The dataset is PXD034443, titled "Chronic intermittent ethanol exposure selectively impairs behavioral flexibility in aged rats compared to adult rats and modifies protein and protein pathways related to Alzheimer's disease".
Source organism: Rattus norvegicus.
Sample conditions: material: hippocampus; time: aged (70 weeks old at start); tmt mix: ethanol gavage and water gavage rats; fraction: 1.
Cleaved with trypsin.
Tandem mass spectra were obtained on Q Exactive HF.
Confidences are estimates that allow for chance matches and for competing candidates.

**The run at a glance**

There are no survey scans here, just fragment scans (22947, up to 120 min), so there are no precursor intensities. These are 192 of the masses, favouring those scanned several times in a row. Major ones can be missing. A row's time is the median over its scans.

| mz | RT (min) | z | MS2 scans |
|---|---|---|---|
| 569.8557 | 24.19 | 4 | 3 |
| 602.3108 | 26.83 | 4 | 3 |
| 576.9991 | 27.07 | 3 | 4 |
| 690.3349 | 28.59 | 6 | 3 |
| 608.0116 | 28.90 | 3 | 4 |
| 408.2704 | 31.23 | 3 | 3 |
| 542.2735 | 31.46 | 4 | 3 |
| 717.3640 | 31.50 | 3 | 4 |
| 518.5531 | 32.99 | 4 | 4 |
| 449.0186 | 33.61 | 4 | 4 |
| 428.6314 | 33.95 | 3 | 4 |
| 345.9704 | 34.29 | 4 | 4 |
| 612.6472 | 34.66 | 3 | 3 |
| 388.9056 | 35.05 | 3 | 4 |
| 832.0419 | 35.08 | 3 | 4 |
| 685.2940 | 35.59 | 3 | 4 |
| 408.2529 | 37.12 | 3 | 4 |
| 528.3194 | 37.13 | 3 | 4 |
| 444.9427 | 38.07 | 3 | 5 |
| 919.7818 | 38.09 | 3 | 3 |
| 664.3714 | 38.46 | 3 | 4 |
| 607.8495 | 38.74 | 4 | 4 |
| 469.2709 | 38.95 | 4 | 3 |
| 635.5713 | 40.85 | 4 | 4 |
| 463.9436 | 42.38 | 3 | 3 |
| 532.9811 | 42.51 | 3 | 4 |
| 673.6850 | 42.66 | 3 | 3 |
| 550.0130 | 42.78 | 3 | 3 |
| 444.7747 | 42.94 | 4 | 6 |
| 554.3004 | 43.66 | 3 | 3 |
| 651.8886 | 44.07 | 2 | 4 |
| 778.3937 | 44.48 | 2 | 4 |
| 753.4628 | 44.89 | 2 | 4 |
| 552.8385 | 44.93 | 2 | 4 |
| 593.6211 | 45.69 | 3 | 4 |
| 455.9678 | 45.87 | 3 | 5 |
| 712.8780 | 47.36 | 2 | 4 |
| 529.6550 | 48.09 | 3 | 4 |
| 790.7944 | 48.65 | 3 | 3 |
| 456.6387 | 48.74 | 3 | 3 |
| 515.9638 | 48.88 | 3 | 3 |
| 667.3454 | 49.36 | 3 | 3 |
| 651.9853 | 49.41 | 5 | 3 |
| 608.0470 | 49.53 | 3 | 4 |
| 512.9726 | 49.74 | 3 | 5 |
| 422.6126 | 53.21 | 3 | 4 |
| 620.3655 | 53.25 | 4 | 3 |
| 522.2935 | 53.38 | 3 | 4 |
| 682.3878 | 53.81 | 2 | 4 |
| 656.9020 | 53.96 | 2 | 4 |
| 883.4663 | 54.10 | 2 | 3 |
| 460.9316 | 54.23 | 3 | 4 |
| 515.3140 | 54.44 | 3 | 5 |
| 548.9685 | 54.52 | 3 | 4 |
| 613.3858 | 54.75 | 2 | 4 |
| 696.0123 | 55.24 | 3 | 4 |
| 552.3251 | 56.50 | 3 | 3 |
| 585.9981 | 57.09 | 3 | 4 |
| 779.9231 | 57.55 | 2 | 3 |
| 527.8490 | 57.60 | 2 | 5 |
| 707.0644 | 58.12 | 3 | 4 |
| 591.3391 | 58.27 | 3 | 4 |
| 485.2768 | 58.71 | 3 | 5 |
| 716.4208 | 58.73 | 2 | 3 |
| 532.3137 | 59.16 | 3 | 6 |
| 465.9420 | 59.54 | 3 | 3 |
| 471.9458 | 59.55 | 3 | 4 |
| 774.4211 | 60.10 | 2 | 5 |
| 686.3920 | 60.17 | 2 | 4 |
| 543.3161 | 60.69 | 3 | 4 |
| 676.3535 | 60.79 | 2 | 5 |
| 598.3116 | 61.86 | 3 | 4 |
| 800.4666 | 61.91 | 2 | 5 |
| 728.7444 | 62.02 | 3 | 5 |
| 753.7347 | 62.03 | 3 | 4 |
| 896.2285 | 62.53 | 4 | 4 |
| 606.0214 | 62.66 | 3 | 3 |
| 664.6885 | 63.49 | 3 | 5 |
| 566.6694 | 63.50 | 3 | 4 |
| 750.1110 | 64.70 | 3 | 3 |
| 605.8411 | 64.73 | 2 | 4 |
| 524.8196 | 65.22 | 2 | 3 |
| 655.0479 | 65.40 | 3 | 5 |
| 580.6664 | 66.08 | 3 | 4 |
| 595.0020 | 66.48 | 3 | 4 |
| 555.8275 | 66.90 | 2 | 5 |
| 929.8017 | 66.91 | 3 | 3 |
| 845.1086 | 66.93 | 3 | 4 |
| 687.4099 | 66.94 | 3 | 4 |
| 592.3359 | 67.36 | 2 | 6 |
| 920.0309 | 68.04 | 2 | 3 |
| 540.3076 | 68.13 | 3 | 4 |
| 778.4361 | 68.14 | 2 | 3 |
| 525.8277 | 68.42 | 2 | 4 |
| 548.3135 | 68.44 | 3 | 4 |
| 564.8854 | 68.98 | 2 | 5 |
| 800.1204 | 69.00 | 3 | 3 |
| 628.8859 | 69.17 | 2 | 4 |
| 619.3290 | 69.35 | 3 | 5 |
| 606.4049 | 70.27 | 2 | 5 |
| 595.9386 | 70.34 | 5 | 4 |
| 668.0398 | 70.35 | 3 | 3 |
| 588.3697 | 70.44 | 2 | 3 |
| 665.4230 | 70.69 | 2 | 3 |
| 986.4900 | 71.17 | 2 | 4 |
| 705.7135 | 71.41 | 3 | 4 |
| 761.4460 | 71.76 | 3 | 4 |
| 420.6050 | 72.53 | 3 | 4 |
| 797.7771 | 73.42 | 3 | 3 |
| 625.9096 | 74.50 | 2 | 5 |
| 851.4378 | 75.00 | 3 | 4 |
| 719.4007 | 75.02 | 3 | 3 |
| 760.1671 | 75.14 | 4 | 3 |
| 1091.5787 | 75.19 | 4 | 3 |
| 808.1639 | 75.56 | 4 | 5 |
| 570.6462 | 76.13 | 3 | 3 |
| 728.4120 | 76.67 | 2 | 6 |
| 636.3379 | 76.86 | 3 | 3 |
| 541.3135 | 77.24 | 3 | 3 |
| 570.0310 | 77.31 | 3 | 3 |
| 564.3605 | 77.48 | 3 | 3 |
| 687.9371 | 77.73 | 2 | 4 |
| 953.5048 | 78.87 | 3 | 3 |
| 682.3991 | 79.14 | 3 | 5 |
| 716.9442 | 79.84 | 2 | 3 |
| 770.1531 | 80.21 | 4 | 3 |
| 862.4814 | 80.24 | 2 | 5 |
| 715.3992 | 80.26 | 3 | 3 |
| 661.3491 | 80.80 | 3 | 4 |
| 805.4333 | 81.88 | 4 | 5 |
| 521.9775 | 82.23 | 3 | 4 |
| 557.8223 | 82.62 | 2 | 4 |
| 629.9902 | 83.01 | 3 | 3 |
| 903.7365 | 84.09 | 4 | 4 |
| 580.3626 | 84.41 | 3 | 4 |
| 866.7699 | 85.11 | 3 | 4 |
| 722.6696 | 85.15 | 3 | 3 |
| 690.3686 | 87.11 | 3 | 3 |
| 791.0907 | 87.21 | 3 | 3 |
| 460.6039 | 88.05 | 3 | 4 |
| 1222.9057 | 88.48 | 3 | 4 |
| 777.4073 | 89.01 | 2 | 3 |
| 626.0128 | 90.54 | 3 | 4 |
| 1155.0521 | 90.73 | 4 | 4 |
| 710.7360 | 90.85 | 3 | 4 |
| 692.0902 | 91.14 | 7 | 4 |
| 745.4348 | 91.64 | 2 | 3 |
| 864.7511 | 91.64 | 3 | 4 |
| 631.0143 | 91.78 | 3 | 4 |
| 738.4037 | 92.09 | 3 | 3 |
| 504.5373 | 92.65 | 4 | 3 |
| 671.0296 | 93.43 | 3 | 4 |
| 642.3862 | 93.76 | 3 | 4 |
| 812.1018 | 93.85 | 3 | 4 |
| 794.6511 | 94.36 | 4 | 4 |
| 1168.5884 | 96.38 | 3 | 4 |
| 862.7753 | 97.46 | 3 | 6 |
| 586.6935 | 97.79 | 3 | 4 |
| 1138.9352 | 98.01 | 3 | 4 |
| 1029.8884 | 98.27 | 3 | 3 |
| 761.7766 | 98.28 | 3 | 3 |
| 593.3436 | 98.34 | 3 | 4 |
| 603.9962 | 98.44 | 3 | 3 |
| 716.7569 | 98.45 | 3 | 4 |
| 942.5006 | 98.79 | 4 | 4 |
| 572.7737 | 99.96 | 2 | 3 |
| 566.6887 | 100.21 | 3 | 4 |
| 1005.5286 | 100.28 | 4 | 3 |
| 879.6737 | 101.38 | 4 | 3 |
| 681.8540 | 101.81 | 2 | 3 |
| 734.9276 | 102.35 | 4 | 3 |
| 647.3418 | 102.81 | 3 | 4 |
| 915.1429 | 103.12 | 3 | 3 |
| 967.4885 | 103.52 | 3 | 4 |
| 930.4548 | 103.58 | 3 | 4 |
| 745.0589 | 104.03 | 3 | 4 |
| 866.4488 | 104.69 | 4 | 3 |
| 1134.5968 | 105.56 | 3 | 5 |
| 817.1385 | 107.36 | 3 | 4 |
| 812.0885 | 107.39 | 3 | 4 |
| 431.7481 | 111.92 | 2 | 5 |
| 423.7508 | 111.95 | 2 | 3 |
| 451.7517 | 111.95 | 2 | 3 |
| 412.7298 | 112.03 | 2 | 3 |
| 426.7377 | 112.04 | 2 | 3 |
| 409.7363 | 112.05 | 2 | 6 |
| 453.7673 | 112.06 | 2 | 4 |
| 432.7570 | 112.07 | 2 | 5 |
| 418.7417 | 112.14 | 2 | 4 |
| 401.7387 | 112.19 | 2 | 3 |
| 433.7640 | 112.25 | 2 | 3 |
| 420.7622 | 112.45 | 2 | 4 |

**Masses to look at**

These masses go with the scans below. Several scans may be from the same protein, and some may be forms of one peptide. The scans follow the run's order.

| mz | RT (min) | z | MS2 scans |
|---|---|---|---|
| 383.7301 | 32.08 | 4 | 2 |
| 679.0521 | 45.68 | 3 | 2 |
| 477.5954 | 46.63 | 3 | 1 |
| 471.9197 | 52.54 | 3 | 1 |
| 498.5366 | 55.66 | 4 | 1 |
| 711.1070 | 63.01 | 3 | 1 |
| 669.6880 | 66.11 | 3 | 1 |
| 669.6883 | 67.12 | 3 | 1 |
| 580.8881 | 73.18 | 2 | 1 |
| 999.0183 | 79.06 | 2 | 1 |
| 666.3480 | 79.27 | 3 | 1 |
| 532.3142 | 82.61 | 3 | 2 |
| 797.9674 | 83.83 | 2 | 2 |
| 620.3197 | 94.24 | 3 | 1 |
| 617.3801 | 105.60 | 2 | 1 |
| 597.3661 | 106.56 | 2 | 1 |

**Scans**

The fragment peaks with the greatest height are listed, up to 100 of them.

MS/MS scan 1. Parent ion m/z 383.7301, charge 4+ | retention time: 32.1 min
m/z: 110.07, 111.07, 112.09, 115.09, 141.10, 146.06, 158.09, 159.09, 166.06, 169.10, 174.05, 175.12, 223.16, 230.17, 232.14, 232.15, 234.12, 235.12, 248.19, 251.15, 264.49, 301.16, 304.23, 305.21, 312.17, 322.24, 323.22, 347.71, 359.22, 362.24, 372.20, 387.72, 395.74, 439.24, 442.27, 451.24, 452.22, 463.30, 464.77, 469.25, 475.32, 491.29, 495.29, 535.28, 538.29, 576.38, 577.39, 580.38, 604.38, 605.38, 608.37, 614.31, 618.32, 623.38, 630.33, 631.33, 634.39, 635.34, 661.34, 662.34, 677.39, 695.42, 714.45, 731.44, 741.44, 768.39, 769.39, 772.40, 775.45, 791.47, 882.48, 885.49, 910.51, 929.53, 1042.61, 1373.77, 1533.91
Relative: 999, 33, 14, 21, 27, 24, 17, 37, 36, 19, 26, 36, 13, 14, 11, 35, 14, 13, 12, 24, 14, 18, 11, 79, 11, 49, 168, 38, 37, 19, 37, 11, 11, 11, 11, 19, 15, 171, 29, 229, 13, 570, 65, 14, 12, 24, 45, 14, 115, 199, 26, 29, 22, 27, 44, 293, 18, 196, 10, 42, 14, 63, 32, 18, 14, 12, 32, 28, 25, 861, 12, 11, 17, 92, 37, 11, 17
Labelled peaks: none
First choice: no reliable match

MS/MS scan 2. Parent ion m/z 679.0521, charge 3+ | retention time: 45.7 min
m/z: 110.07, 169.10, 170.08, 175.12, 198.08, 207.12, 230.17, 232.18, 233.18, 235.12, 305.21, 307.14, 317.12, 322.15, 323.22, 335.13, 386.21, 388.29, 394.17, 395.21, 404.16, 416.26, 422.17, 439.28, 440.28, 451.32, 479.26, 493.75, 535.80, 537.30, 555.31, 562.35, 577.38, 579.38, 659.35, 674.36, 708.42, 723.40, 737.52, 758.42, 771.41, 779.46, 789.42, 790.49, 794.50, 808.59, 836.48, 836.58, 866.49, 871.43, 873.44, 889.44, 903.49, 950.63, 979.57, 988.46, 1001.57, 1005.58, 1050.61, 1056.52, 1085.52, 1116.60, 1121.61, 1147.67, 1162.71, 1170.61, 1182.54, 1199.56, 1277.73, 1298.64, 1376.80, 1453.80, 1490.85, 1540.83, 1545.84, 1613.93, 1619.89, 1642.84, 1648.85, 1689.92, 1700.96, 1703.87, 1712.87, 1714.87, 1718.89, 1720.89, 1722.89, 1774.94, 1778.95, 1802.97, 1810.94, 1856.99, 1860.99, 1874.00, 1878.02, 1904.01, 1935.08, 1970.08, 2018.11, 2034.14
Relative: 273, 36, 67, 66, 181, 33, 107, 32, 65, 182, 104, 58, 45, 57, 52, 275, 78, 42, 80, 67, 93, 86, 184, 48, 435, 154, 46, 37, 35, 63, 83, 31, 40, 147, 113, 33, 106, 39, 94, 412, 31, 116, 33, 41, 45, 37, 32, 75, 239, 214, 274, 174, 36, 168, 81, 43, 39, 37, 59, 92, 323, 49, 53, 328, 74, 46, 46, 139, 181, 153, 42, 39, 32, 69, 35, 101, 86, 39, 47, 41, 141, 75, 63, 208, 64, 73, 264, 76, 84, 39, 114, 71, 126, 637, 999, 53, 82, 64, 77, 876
Labelled peaks: 175.12 [y1+], 416.26 [y4+], 659.35 [y7+], 758.42 [y8+], 873.44 [y9+], 988.46 [y10+], 1085.52 [y11+], 1199.56 [y12+], 1298.64 [y13+], 737.52 [b1+], 836.58 [b2+], 950.63 [b3+], 1162.71 [b5+], 1277.73 [b6+], 1376.80 [b7+], 1490.85 [b9+], 1619.89 [b10+], 1182.54 [y12-NH3+], 808.59 [a2+], 305.21 [intact tag]
First choice: (tmtpro)-K(tmtpro)VNPDDVGGEALGR
Assignment confidence: confident, 99%
Other possibilities: none

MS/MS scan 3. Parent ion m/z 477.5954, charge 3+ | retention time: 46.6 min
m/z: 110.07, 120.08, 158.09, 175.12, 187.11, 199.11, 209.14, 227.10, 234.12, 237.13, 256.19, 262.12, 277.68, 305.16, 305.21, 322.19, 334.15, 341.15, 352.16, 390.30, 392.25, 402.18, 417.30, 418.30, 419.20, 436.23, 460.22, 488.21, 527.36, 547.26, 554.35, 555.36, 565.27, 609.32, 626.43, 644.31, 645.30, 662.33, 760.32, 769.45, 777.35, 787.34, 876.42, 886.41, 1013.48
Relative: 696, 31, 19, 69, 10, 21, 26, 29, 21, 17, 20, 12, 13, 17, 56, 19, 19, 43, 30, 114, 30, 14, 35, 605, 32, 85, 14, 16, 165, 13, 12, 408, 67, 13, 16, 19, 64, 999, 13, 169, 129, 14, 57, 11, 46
Labelled peaks: 175.12 [y1+], 322.19 [y2+], 436.23 [y3+], 565.27 [y4+], 662.33 [y5+], 777.35 [y6+], 876.42 [y7+], 1013.48 [y8+], 418.30 [b1+], 555.36 [b2+], 769.45 [b4+], 158.09 [y1-NH3+], 305.16 [y2-NH3+], 419.20 [y3-NH3+], 547.26 [y4-H2O+], 644.31 [y5-H2O+], 645.30 [y5-NH3+], 760.32 [y6-NH3+], 390.30 [a1+], 527.36 [a2+], 626.43 [a3+], 199.11 [internal PE-CO], 209.14 [internal HV-CO], 227.10 [internal PE], 234.12 [internal NF-CO], 237.13 [internal HV], 262.12 [internal NF], 341.15 [internal PEN], 352.16 [internal HVD], 488.21 [internal PENF], 110.07 [immonium H], 120.08 [immonium F], 305.21 [intact tag]
First choice: (tmtpro)-LHVDPENFR
Assignment confidence: confident, 99%
Other possibilities: none

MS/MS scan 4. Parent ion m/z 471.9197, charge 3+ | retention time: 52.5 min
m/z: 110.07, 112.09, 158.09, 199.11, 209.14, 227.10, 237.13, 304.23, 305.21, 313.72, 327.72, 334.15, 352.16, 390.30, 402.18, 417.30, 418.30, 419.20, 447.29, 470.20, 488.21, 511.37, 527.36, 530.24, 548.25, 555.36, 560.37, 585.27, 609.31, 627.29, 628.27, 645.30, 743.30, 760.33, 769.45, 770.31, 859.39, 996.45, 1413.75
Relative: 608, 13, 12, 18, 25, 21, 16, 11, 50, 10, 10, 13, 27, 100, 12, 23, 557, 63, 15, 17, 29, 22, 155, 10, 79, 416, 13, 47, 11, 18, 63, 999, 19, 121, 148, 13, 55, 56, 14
Against scan 3, this peptide measures about 17.03 Da lighter. Recurring here: that scan's b1+, b2+ and b4+. Moved by the same mass: that scan's y3+ to 419.20, y4+ to 548.25, y5+ to 645.30, y6+ to 760.33, y7+ to 859.39.
Labelled peaks: 419.20 [y3+], 548.25 [y4+], 645.30 [y5+], 760.33 [y6+], 859.39 [y7+], 996.45 [y8+], 418.30 [b1+], 555.36 [b2+], 327.72 [b3++], 769.45 [b4+], 158.09 [y1-NH3+], 402.18 [y3-NH3+], 530.24 [y4-H2O+], 627.29 [y5-H2O+], 628.27 [y5-NH3+], 743.30 [y6-NH3+], 390.30 [a1+], 527.36 [a2+], 1413.75 [p+], 199.11 [internal PE-CO], 209.14 [internal HV-CO], 227.10 [internal PE], 237.13 [internal HV], 352.16 [internal HVD], 110.07 [immonium H], 112.09 [immonium R-NH3], 305.21 [intact tag]
First choice: (tmtpro)-LHVDPEN(-nh3)FR
Assignment confidence: leaning, 70%
Other possibilities: none

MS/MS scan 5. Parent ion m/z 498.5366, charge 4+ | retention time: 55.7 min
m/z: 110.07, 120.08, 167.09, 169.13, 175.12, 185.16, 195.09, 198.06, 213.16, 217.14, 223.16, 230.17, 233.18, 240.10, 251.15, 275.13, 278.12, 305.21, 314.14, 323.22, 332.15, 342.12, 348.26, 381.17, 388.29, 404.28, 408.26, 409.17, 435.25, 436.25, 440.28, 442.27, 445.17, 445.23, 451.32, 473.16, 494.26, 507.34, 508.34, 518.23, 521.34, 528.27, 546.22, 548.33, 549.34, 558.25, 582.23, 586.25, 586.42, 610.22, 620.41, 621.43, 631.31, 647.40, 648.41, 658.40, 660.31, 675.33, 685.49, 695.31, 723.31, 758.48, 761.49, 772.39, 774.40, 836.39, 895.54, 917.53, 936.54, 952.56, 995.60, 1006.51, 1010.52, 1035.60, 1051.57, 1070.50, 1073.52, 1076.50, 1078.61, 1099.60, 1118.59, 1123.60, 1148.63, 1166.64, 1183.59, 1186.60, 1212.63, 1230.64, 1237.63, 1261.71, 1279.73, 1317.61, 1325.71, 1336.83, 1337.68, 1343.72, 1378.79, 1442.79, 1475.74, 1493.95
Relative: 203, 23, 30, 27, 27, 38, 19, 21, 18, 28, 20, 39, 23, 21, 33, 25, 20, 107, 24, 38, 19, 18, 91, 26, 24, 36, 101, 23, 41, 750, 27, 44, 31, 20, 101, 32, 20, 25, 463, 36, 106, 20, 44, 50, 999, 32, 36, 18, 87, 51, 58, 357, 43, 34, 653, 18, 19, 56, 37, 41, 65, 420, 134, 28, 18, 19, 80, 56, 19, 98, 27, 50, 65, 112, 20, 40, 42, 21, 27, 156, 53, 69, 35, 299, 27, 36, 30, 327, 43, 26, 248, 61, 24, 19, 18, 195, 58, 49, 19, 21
Labelled peaks: 451.32 [y1+], 508.34 [y2+], 621.43 [y3+], 758.48 [y4+], 895.54 [y5+], 952.56 [y6+], 1099.60 [y7+], 1230.64 [y8+], 1343.72 [y9+], 1442.79 [y10+], 436.25 [b1+], 549.34 [b2+], 648.41 [b3+], 761.49 [b4+], 1035.60 [y7-CH4SO+], 1166.64 [y8-CH4SO+], 1279.73 [y9-CH4SO+], 1378.79 [y10-CH4SO+], 408.26 [a1+], 521.34 [a2+], 620.41 [a3+], 167.09 [internal GH-CO], 185.16 [internal IV-CO], 195.09 [internal GH], 213.16 [internal IV], 223.16 [internal HL-CO], 251.15 [internal HL], 275.13 [internal HH], 332.15 [internal GHH], 342.12 [internal M(ox)GH], 445.23 [internal GHHL], 473.16 [internal MM(ox)GH], 110.07 [immonium H], 305.21 [intact tag]
First choice: (tmtpro)-MIVIMM(ox)GHHLGK(tmtpro)
Assignment confidence: fairly confident, 90%
Other possibilities: (tmtpro)-MIVIM(ox)MGHHLGK(tmtpro) (doubtful, 5%)
Too few site-determining ions to place the modification firmly.

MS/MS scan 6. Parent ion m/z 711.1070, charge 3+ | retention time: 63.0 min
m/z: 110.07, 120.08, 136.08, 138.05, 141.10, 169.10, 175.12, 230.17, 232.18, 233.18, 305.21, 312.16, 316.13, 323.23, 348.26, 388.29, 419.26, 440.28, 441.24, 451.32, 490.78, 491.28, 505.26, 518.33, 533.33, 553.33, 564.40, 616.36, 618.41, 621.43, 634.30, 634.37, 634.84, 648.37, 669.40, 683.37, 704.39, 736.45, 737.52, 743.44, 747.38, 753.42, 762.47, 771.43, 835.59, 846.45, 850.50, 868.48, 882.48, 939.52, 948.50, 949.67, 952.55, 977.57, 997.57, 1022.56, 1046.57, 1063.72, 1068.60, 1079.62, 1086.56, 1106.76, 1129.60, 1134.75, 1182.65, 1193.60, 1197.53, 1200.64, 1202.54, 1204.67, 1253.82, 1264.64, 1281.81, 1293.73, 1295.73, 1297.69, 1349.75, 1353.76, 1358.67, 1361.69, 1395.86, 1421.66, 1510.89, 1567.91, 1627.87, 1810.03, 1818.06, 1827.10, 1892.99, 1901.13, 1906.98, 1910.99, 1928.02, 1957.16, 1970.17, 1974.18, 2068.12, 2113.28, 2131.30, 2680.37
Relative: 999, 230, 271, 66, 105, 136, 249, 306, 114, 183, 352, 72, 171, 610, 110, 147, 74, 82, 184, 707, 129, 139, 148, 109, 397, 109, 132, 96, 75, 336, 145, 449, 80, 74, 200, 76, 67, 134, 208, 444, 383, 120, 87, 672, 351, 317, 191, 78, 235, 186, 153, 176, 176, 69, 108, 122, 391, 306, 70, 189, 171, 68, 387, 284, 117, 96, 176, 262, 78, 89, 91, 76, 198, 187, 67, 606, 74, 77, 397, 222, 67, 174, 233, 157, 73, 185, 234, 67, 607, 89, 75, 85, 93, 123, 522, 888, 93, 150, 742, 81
Labelled peaks: 451.32 [y1+], 564.40 [y2+], 621.43 [y3+], 736.45 [y4+], 850.50 [y5+], 997.57 [y6+], 1068.60 [y7+], 1182.65 [y8+], 1295.73 [y9+], 648.37 [y9++], 737.52 [b1+], 949.67 [b3+], 1063.72 [b4+], 1134.75 [b5+], 1281.81 [b6+], 1395.86 [b7+], 1510.89 [b8+], 1567.91 [b9+], 490.78 [y6-NH3++], 1106.76 [a5+], 1253.82 [a6+], 2131.30 [p+], 120.08 [immonium F], 305.21 [intact tag], 491.28 [y6-NH3++ 13C]
First choice: (tmtpro)-K(tmtpro)VINAFNDGLK(tmtpro)
Assignment confidence: confident, 99%
Other possibilities: none
Probable second peptide in the scan: (tmtpro)-LDTHPAM(ox)VTVLEMGAAR/3 at m/z 711.38, with 175.12 [y1+], 505.26 [y5+], 533.33 [b2+], 634.30 [y6+], 634.37 [b3+], 747.38 [y7+], 771.43 [b4+], 846.45 [y8+], 868.48 [b5+], 939.52 [b6+], 1046.57 [y10+], 1086.56 [b7+], 1193.60 [y11+], 1264.64 [y12+], 1361.69 [y13+], 1627.87 [b12+]

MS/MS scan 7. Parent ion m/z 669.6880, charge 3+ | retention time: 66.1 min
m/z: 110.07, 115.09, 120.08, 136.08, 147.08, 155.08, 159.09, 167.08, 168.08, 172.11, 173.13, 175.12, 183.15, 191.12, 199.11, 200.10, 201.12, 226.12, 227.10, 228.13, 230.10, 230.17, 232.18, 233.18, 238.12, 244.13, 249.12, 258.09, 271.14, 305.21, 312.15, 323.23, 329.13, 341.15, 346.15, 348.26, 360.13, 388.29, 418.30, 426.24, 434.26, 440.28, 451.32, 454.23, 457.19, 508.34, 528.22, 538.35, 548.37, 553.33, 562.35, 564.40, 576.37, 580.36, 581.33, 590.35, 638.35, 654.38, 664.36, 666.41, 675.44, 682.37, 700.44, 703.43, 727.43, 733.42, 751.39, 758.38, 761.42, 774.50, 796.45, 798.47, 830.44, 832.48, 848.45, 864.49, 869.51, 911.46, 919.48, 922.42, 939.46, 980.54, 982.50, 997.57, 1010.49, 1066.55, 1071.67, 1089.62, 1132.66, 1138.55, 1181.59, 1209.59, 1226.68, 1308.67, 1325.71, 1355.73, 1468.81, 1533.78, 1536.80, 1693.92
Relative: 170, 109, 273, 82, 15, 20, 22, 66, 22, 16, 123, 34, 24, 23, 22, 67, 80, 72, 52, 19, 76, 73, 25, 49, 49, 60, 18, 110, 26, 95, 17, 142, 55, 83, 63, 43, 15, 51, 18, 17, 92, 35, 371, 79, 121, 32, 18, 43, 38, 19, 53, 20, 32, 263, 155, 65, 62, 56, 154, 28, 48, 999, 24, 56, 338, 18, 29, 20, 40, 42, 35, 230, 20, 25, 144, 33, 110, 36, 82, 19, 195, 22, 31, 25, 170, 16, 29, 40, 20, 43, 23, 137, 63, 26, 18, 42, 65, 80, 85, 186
Labelled peaks: 451.32 [y1+], 580.36 [y2+], 727.43 [y3+], 798.47 [y4+], 869.51 [y5+], 997.57 [y6+], 434.26 [b1+], 581.33 [b2+], 682.37 [b3+], 939.46 [b5+], 1010.49 [b6+], 1138.55 [b7+], 1209.59 [b8+], 562.35 [y2-H2O+], 980.54 [y6-NH3+], 664.36 [b3-H2O+], 761.42 [b4-H2O+], 553.33 [a2+], 654.38 [a3+], 911.46 [a5+], 982.50 [a6+], 1181.59 [a8+], 172.11 [internal AQ-CO], 199.11 [internal TP], 200.10 [internal AQ], 230.10 [internal PC(cam)-CO], 249.12 [internal FT], 258.09 [internal PC(cam)], 271.14 [internal AQA], 329.13 [internal PC(cam)A], 360.13 [internal C(cam)AQ], 457.19 [internal PC(cam)AQ], 528.22 [internal PC(cam)AQA], 120.08 [immonium F], 305.21 [intact tag]
First choice: (tmtpro)-EFTPC(cam)AQAAFQ(deam)K(tmtpro)
Assignment confidence: confident, 99%
Other possibilities: none

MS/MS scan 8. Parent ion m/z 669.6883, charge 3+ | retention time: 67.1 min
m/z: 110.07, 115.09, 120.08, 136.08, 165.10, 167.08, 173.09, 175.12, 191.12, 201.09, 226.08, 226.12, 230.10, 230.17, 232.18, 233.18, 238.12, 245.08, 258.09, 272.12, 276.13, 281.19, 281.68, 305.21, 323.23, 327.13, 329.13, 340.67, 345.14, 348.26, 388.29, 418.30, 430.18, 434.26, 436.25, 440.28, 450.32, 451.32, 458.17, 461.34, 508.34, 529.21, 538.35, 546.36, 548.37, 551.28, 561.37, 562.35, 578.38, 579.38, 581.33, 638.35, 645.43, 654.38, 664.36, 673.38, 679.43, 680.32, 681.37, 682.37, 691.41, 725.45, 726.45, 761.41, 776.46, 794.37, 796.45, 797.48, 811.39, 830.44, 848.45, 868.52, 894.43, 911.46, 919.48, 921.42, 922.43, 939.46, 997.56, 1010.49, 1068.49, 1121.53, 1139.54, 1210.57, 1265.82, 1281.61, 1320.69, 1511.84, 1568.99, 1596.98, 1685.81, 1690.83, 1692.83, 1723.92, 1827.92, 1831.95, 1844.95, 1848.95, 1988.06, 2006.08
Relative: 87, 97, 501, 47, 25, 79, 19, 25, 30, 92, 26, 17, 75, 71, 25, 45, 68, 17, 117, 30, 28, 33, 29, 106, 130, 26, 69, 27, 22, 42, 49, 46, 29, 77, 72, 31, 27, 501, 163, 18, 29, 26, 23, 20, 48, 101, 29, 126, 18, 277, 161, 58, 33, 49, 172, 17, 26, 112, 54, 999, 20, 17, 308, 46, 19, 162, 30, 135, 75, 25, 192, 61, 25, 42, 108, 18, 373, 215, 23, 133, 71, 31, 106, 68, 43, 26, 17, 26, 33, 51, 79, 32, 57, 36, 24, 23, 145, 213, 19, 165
Same precursor as scan 7. A modification may sit on another residue here, which would move the fragments between the two sites. Recurring here: that scan's b1+, b2+, b3+, b5+, b6+, y1+ and y6+.
Labelled peaks: 451.32 [y1+], 579.38 [y2+], 726.45 [y3+], 797.48 [y4+], 868.52 [y5+], 997.56 [y6+], 434.26 [b1+], 581.33 [b2+], 682.37 [b3+], 939.46 [b5+], 1010.49 [b6+], 1139.54 [b7+], 1210.57 [b8+], 1281.61 [b9+], 561.37 [y2-H2O+], 562.35 [y2-NH3+], 281.68 [y2-NH3++], 664.36 [b3-H2O+], 761.41 [b4-H2O+], 1121.53 [b7-H2O+], 654.38 [a3+], 911.46 [a5+], 173.09 [internal AQ(deam)-CO], 201.09 [internal AQ(deam)], 230.10 [internal PC(cam)-CO], 258.09 [internal PC(cam)], 272.12 [internal AQ(deam)A], 276.13 [internal FQ], 329.13 [internal PC(cam)A], 430.18 [internal TPC(cam)A], 458.17 [internal PC(cam)AQ(deam)], 529.21 [internal PC(cam)AQ(deam)A], 120.08 [immonium F], 305.21 [intact tag]
First choice: (tmtpro)-EFTPC(cam)AQ(deam)AAFQK(tmtpro)
Assignment confidence: confident, 99%
Other possibilities: none

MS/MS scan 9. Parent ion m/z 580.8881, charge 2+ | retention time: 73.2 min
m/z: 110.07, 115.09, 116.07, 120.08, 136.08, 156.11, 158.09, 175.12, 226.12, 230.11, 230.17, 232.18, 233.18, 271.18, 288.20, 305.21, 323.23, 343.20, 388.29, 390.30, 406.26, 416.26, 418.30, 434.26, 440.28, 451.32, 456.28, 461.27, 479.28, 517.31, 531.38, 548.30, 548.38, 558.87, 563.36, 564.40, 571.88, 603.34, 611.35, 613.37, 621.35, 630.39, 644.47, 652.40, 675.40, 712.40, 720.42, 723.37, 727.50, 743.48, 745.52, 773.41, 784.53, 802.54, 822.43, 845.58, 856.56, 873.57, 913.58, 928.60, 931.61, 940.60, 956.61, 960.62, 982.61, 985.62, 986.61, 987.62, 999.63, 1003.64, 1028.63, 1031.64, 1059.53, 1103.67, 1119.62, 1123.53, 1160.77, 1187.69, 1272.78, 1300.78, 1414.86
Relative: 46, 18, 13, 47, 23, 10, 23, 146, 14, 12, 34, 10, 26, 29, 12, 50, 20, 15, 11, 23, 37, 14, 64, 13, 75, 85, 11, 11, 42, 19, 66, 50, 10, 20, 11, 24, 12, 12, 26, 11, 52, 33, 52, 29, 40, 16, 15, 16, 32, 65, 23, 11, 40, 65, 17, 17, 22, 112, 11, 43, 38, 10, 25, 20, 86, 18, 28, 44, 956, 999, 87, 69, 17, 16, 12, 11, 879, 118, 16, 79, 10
Labelled peaks: 175.12 [y1+], 288.20 [y2+], 416.26 [y4+], 517.31 [y5+], 630.39 [y6+], 743.48 [y7+], 418.30 [b1+], 531.38 [b2+], 644.47 [b3+], 745.52 [b4+], 802.54 [b5+], 873.57 [b6+], 158.09 [y1-NH3+], 271.18 [y2-NH3+], 613.37 [y6-NH3+], 727.50 [b4-H2O+], 784.53 [b5-H2O+], 390.30 [a1+], 845.58 [a6+], 571.88 [p-H2O++], 1160.77 [p+], 305.21 [intact tag]
First choice: (tmtpro)-LLLTGAIR
Assignment confidence: confident, 99%
Other possibilities: none

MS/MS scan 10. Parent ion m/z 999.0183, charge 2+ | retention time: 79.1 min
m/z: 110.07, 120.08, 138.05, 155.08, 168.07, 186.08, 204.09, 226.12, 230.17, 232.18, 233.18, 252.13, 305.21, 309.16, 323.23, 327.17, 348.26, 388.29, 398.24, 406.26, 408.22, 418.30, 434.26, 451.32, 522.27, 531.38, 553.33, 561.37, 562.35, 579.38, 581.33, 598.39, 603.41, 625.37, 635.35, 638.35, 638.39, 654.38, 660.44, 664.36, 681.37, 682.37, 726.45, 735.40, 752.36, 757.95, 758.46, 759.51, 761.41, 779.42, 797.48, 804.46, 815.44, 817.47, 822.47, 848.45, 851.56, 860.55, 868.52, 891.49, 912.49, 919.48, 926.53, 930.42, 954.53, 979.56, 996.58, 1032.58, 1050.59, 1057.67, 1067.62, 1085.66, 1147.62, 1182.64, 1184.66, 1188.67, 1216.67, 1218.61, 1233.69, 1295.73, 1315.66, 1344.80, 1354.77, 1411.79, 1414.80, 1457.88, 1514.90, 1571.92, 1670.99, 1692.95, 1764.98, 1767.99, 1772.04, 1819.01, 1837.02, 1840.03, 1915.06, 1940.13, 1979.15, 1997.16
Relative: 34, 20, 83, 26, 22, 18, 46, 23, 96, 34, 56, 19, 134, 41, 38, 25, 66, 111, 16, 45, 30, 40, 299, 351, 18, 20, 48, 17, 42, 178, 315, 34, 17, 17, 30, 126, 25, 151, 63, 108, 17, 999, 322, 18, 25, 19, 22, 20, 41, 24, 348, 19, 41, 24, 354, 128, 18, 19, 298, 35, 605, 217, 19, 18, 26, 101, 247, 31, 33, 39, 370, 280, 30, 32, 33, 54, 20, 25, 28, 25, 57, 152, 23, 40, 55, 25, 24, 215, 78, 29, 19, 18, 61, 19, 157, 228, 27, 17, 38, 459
Compared with scan 7, the neutral mass is about 10.02 Da lighter. Shared peaks include scan 7's b1+, b2+, b3+ and y1+.
Labelled peaks: 451.32 [y1+], 579.38 [y2+], 726.45 [y3+], 797.48 [y4+], 868.52 [y5+], 996.58 [y6+], 1067.62 [y7+], 1218.61 [y8+], 1315.66 [y9+], 434.26 [b1+], 581.33 [b2+], 682.37 [b3+], 779.42 [b4+], 930.42 [b5+], 561.37 [y2-H2O+], 562.35 [y2-NH3+], 979.56 [y6-NH3+], 1050.59 [y7-NH3+], 664.36 [b3-H2O+], 761.41 [b4-H2O+], 406.26 [a1+], 553.33 [a2+], 654.38 [a3+], 120.08 [immonium F], 305.21 [intact tag]
First choice: (tmtpro)-EFTPC(triox)AQAAFQK(tmtpro)
Assignment confidence: fairly confident, 90%
Other possibilities: none

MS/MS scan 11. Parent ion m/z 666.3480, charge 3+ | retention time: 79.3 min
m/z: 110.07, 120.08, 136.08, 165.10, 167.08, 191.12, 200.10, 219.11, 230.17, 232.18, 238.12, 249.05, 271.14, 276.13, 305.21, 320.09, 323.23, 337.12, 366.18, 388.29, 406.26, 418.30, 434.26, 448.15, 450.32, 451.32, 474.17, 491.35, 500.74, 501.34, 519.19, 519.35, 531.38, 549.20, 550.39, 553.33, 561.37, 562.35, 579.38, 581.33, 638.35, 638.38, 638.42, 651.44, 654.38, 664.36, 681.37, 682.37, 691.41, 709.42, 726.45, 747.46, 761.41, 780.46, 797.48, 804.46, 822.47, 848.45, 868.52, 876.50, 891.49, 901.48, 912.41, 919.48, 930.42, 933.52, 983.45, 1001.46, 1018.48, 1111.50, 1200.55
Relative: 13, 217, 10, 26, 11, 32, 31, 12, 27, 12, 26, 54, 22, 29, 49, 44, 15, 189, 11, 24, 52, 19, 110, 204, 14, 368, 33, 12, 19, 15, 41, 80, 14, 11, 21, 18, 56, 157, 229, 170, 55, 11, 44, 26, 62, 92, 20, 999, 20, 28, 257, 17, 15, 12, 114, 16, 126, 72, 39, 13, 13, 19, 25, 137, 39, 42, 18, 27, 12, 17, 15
The same neutral mass as scan 10, at another charge and at about the same time. Shared peaks include scan 10's b2+, b3+, b5+, y1+, y2+, y3+, y4+ and y5+.
Labelled peaks: 451.32 [y1+], 579.38 [y2+], 726.45 [y3+], 797.48 [y4+], 868.52 [y5+], 434.26 [b1+], 581.33 [b2+], 682.37 [b3+], 930.42 [b5+], 1001.46 [b6+], 1200.55 [b8+], 561.37 [y2-H2O+], 562.35 [y2-NH3+], 709.42 [y3-NH3+], 780.46 [y4-NH3+], 664.36 [b3-H2O+], 761.41 [b4-H2O+], 912.41 [b5-H2O+], 983.45 [b6-H2O+], 1111.50 [b7-H2O+], 406.26 [a1+], 553.33 [a2+], 654.38 [a3+], 191.12 [internal AF-CO], 200.10 [internal AQ], 219.11 [internal AF], 249.05 [internal PC(triox)], 271.14 [internal AQA], 276.13 [internal FQ], 320.09 [internal PC(triox)A], 448.15 [internal PC(triox)AQ], 519.19 [internal PC(triox)AQA], 120.08 [immonium F], 305.21 [intact tag]
First choice: (tmtpro)-EFTPC(triox)AQAAFQK(tmtpro)
Assignment confidence: fairly confident, 90%
Other possibilities: none

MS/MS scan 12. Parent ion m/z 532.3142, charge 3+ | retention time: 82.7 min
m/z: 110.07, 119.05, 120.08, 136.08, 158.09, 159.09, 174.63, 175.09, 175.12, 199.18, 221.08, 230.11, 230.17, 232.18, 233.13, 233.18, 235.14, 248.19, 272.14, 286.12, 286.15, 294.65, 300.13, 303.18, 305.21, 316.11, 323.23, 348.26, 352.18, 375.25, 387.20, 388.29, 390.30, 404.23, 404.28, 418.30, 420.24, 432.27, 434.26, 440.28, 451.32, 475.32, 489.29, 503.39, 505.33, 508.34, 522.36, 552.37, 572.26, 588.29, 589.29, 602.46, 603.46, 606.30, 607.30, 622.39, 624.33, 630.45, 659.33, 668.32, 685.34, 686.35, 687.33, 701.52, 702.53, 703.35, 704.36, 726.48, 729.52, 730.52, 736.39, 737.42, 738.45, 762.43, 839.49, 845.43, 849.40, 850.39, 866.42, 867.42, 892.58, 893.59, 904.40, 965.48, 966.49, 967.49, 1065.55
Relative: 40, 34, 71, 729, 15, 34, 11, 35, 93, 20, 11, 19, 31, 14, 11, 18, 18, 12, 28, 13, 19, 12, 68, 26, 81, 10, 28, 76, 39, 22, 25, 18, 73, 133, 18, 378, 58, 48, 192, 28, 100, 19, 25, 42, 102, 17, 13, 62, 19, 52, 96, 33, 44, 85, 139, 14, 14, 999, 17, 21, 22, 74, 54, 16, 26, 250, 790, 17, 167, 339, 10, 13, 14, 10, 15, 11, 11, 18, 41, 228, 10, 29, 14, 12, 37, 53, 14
Labelled peaks: 175.12 [y1+], 303.18 [y2+], 404.23 [y3+], 606.30 [y4+], 703.35 [y5+], 352.18 [y5++], 866.42 [y6+], 965.48 [y7+], 418.30 [b1+], 630.45 [b3+], 729.52 [b4+], 892.58 [b5+], 158.09 [y1-NH3+], 286.15 [y2-NH3+], 387.20 [y3-NH3+], 588.29 [y4-H2O+], 294.65 [y4-H2O++], 685.34 [y5-H2O+], 390.30 [a1+], 503.39 [a2+], 602.46 [a3+], 701.52 [a4+], 230.11 [internal TQ], 272.14 [internal PW(ox)-CO], 300.13 [internal PW(ox)], 136.08 [immonium Y], 159.09 [immonium W], 305.21 [intact tag]
First choice: (tmtpro)-LLVVYPW(ox)TQR
Assignment confidence: leaning, 75%
Other possibilities: none

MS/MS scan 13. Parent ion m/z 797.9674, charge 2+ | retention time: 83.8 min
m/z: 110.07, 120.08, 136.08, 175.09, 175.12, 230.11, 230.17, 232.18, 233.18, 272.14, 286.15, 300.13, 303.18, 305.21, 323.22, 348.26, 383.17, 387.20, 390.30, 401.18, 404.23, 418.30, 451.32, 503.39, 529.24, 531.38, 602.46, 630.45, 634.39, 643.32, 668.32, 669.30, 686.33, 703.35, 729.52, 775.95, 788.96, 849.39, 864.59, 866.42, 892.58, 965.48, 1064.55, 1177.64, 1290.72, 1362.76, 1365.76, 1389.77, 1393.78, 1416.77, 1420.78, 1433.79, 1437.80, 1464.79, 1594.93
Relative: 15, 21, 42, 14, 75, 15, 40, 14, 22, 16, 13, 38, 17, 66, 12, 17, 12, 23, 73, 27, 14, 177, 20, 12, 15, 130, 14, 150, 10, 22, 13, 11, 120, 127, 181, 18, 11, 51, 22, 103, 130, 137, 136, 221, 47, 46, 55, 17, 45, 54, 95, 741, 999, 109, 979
Labelled peaks: 175.12 [y1+], 303.18 [y2+], 404.23 [y3+], 703.35 [y5+], 866.42 [y6+], 965.48 [y7+], 1064.55 [y8+], 1177.64 [y9+], 418.30 [b1+], 531.38 [b2+], 630.45 [b3+], 729.52 [b4+], 892.58 [b5+], 286.15 [y2-NH3+], 387.20 [y3-NH3+], 686.33 [y5-NH3+], 849.39 [y6-NH3+], 390.30 [a1+], 503.39 [a2+], 602.46 [a3+], 864.59 [a5+], 788.96 [p-H2O++], 1594.93 [p+], 383.17 [internal PW(ox)T-H2O], 401.18 [internal PW(ox)T], 529.24 [internal PW(ox)TQ], 136.08 [immonium Y], 305.21 [intact tag]
First choice: (tmtpro)-LLVVYPW(ox)TQR
Assignment confidence: tentative, 60%
Other possibilities: (tmtpro)-LLVVYP(ox)WTQR (doubtful, 15%)
Too few site-determining ions to place the modification firmly.

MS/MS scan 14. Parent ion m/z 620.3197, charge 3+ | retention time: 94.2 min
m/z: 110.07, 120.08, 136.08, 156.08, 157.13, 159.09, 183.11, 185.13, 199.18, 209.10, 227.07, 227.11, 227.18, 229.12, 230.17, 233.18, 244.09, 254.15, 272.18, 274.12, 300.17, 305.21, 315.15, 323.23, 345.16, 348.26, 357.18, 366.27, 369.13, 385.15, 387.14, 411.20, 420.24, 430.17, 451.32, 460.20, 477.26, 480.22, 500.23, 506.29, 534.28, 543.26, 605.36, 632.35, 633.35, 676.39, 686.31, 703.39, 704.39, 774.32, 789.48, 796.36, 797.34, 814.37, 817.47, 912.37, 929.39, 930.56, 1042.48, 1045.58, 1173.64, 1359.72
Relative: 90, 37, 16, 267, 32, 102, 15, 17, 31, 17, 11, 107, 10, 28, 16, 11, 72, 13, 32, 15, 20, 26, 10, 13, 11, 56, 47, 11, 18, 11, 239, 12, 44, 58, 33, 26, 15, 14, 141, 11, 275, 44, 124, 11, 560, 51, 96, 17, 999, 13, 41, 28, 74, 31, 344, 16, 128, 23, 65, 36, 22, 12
Labelled peaks: 156.08 [y1+], 227.11 [y2+], 387.14 [y3+], 500.23 [y4+], 686.31 [y5+], 814.37 [y6+], 929.39 [y7+], 1042.48 [y8+], 420.24 [b1+], 477.26 [b2+], 534.28 [b3+], 633.35 [b4+], 704.39 [b5+], 817.47 [b6+], 930.56 [b7+], 1045.58 [b8+], 1173.64 [b9+], 1359.72 [b10+], 209.10 [y2-H2O+], 369.13 [y3-H2O+], 797.34 [y6-NH3+], 912.37 [y7-NH3+], 506.29 [a3+], 605.36 [a4+], 676.39 [a5+], 789.48 [a6+], 157.13 [internal AI-CO], 185.13 [internal AI], 199.18 [internal II-CO], 227.18 [internal II], 229.12 [internal ID], 244.09 [internal DQ], 272.18 [internal WI-CO], 274.12 [internal IC(cam)], 300.17 [internal WI], 315.15 [internal QW], 345.16 [internal IC(cam)A], 357.18 [internal IDQ], 430.17 [internal DQW], 460.20 [internal WIC(cam)], 543.26 [internal IDQW], 110.07 [immonium H], 159.09 [immonium W], 305.21 [intact tag]
First choice: (tmtpro)-DGGVAIIDQWIC(cam)AH
Assignment confidence: confident, 99%
Other possibilities: none

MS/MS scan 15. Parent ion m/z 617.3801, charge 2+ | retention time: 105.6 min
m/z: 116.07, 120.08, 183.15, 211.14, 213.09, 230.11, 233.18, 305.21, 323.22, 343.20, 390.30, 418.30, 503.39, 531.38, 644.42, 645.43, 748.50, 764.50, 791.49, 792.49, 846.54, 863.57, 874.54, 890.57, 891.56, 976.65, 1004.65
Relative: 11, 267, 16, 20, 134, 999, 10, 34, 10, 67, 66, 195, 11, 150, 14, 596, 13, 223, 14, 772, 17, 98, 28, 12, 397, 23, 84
Labelled peaks: 230.11 [y2+], 343.20 [y3+], 418.30 [b1+], 531.38 [b2+], 645.43 [b3+], 792.49 [b4+], 891.56 [b5+], 1004.65 [b6+], 213.09 [y2-NH3+], 874.54 [b5-NH3+], 390.30 [a1+], 503.39 [a2+], 764.50 [a4+], 863.57 [a5+], 976.65 [a6+], 183.15 [internal LP-CO], 211.14 [internal LP], 120.08 [immonium F], 305.21 [intact tag]
First choice: (tmtpro)-LLNFVLPN
Assignment confidence: confident, 99%
Other possibilities: none

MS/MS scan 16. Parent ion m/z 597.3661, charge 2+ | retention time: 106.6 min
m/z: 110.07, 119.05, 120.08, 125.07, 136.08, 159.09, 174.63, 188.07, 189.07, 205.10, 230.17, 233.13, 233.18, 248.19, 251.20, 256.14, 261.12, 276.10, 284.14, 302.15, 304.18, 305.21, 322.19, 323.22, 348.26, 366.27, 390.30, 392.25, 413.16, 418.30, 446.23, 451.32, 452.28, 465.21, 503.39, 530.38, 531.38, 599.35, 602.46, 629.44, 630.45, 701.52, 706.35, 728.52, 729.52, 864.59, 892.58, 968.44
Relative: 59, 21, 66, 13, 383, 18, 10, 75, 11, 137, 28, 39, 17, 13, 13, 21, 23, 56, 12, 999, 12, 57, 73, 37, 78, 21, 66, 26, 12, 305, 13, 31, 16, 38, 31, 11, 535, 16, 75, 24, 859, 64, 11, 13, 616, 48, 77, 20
Labelled peaks: 205.10 [y1+], 302.15 [y2+], 465.21 [y3+], 418.30 [b1+], 531.38 [b2+], 630.45 [b3+], 729.52 [b4+], 892.58 [b5+], 284.14 [y2-H2O+], 390.30 [a1+], 503.39 [a2+], 602.46 [a3+], 701.52 [a4+], 864.59 [a5+], 233.13 [internal YP-CO], 261.12 [internal YP], 136.08 [immonium Y], 159.09 [immonium W], 305.21 [intact tag]
First choice: (tmtpro)-LLVVYPW
Assignment confidence: confident, 99%
Other possibilities: none

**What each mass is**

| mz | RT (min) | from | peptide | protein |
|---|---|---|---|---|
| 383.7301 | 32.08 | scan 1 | unknown | - |
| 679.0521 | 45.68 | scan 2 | (tmtpro)-K(tmtpro)VNPDDVGGEALGR | Hbb (or a close relative) |
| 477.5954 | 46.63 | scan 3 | (tmtpro)-LHVDPENFR | Hbb (or a close relative) |
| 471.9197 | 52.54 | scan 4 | (tmtpro)-LHVDPEN(-nh3)FR (uncertain) | Hbb (or a close relative), if the peptide is right |
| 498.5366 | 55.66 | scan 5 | (tmtpro)-MIVIMM(ox)GHHLGK(tmtpro) (site uncertain) | a variant or close relative of Hbb |
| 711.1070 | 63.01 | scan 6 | (tmtpro)-K(tmtpro)VINAFNDGLK(tmtpro) | Hbb (or a close relative) |
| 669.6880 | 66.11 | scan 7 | (tmtpro)-EFTPC(cam)AQAAFQ(deam)K(tmtpro) | Hbb (or a close relative) |
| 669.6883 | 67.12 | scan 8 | (tmtpro)-EFTPC(cam)AQ(deam)AAFQK(tmtpro) | Hbb (or a close relative) |
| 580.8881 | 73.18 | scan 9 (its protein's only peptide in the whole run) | (tmtpro)-LLLTGAIR | Mtm1 (rests on one peptide) |
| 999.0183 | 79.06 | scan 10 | (tmtpro)-EFTPC(triox)AQAAFQK(tmtpro) | Hbb (or a close relative) |
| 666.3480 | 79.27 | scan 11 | (tmtpro)-EFTPC(triox)AQAAFQK(tmtpro) | Hbb (or a close relative) |
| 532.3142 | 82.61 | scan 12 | (tmtpro)-LLVVYPW(ox)TQR (uncertain) | Hbb (or a close relative), if the peptide is right |
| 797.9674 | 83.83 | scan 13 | (tmtpro)-LLVVYPW(ox)TQR (uncertain) | Hbb (or a close relative), if the peptide is right |
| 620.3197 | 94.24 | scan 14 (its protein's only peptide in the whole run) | (tmtpro)-DGGVAIIDQWIC(cam)AH | Pofut2 (rests on one peptide) |
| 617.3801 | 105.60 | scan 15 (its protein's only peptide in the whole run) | (tmtpro)-LLNFVLPN | Mgll (rests on one peptide) |
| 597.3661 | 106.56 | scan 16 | (tmtpro)-LLVVYPW | Hbb (or a close relative) |

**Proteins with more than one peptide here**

- Scans 2, 3, 5, 6, 7, 8, 10, 11 and 16: 6 peptides of Hemoglobin subunit beta-1 (Hbb, P02091) or of its close relatives. Scans 4, 12 and 13 may belong here too.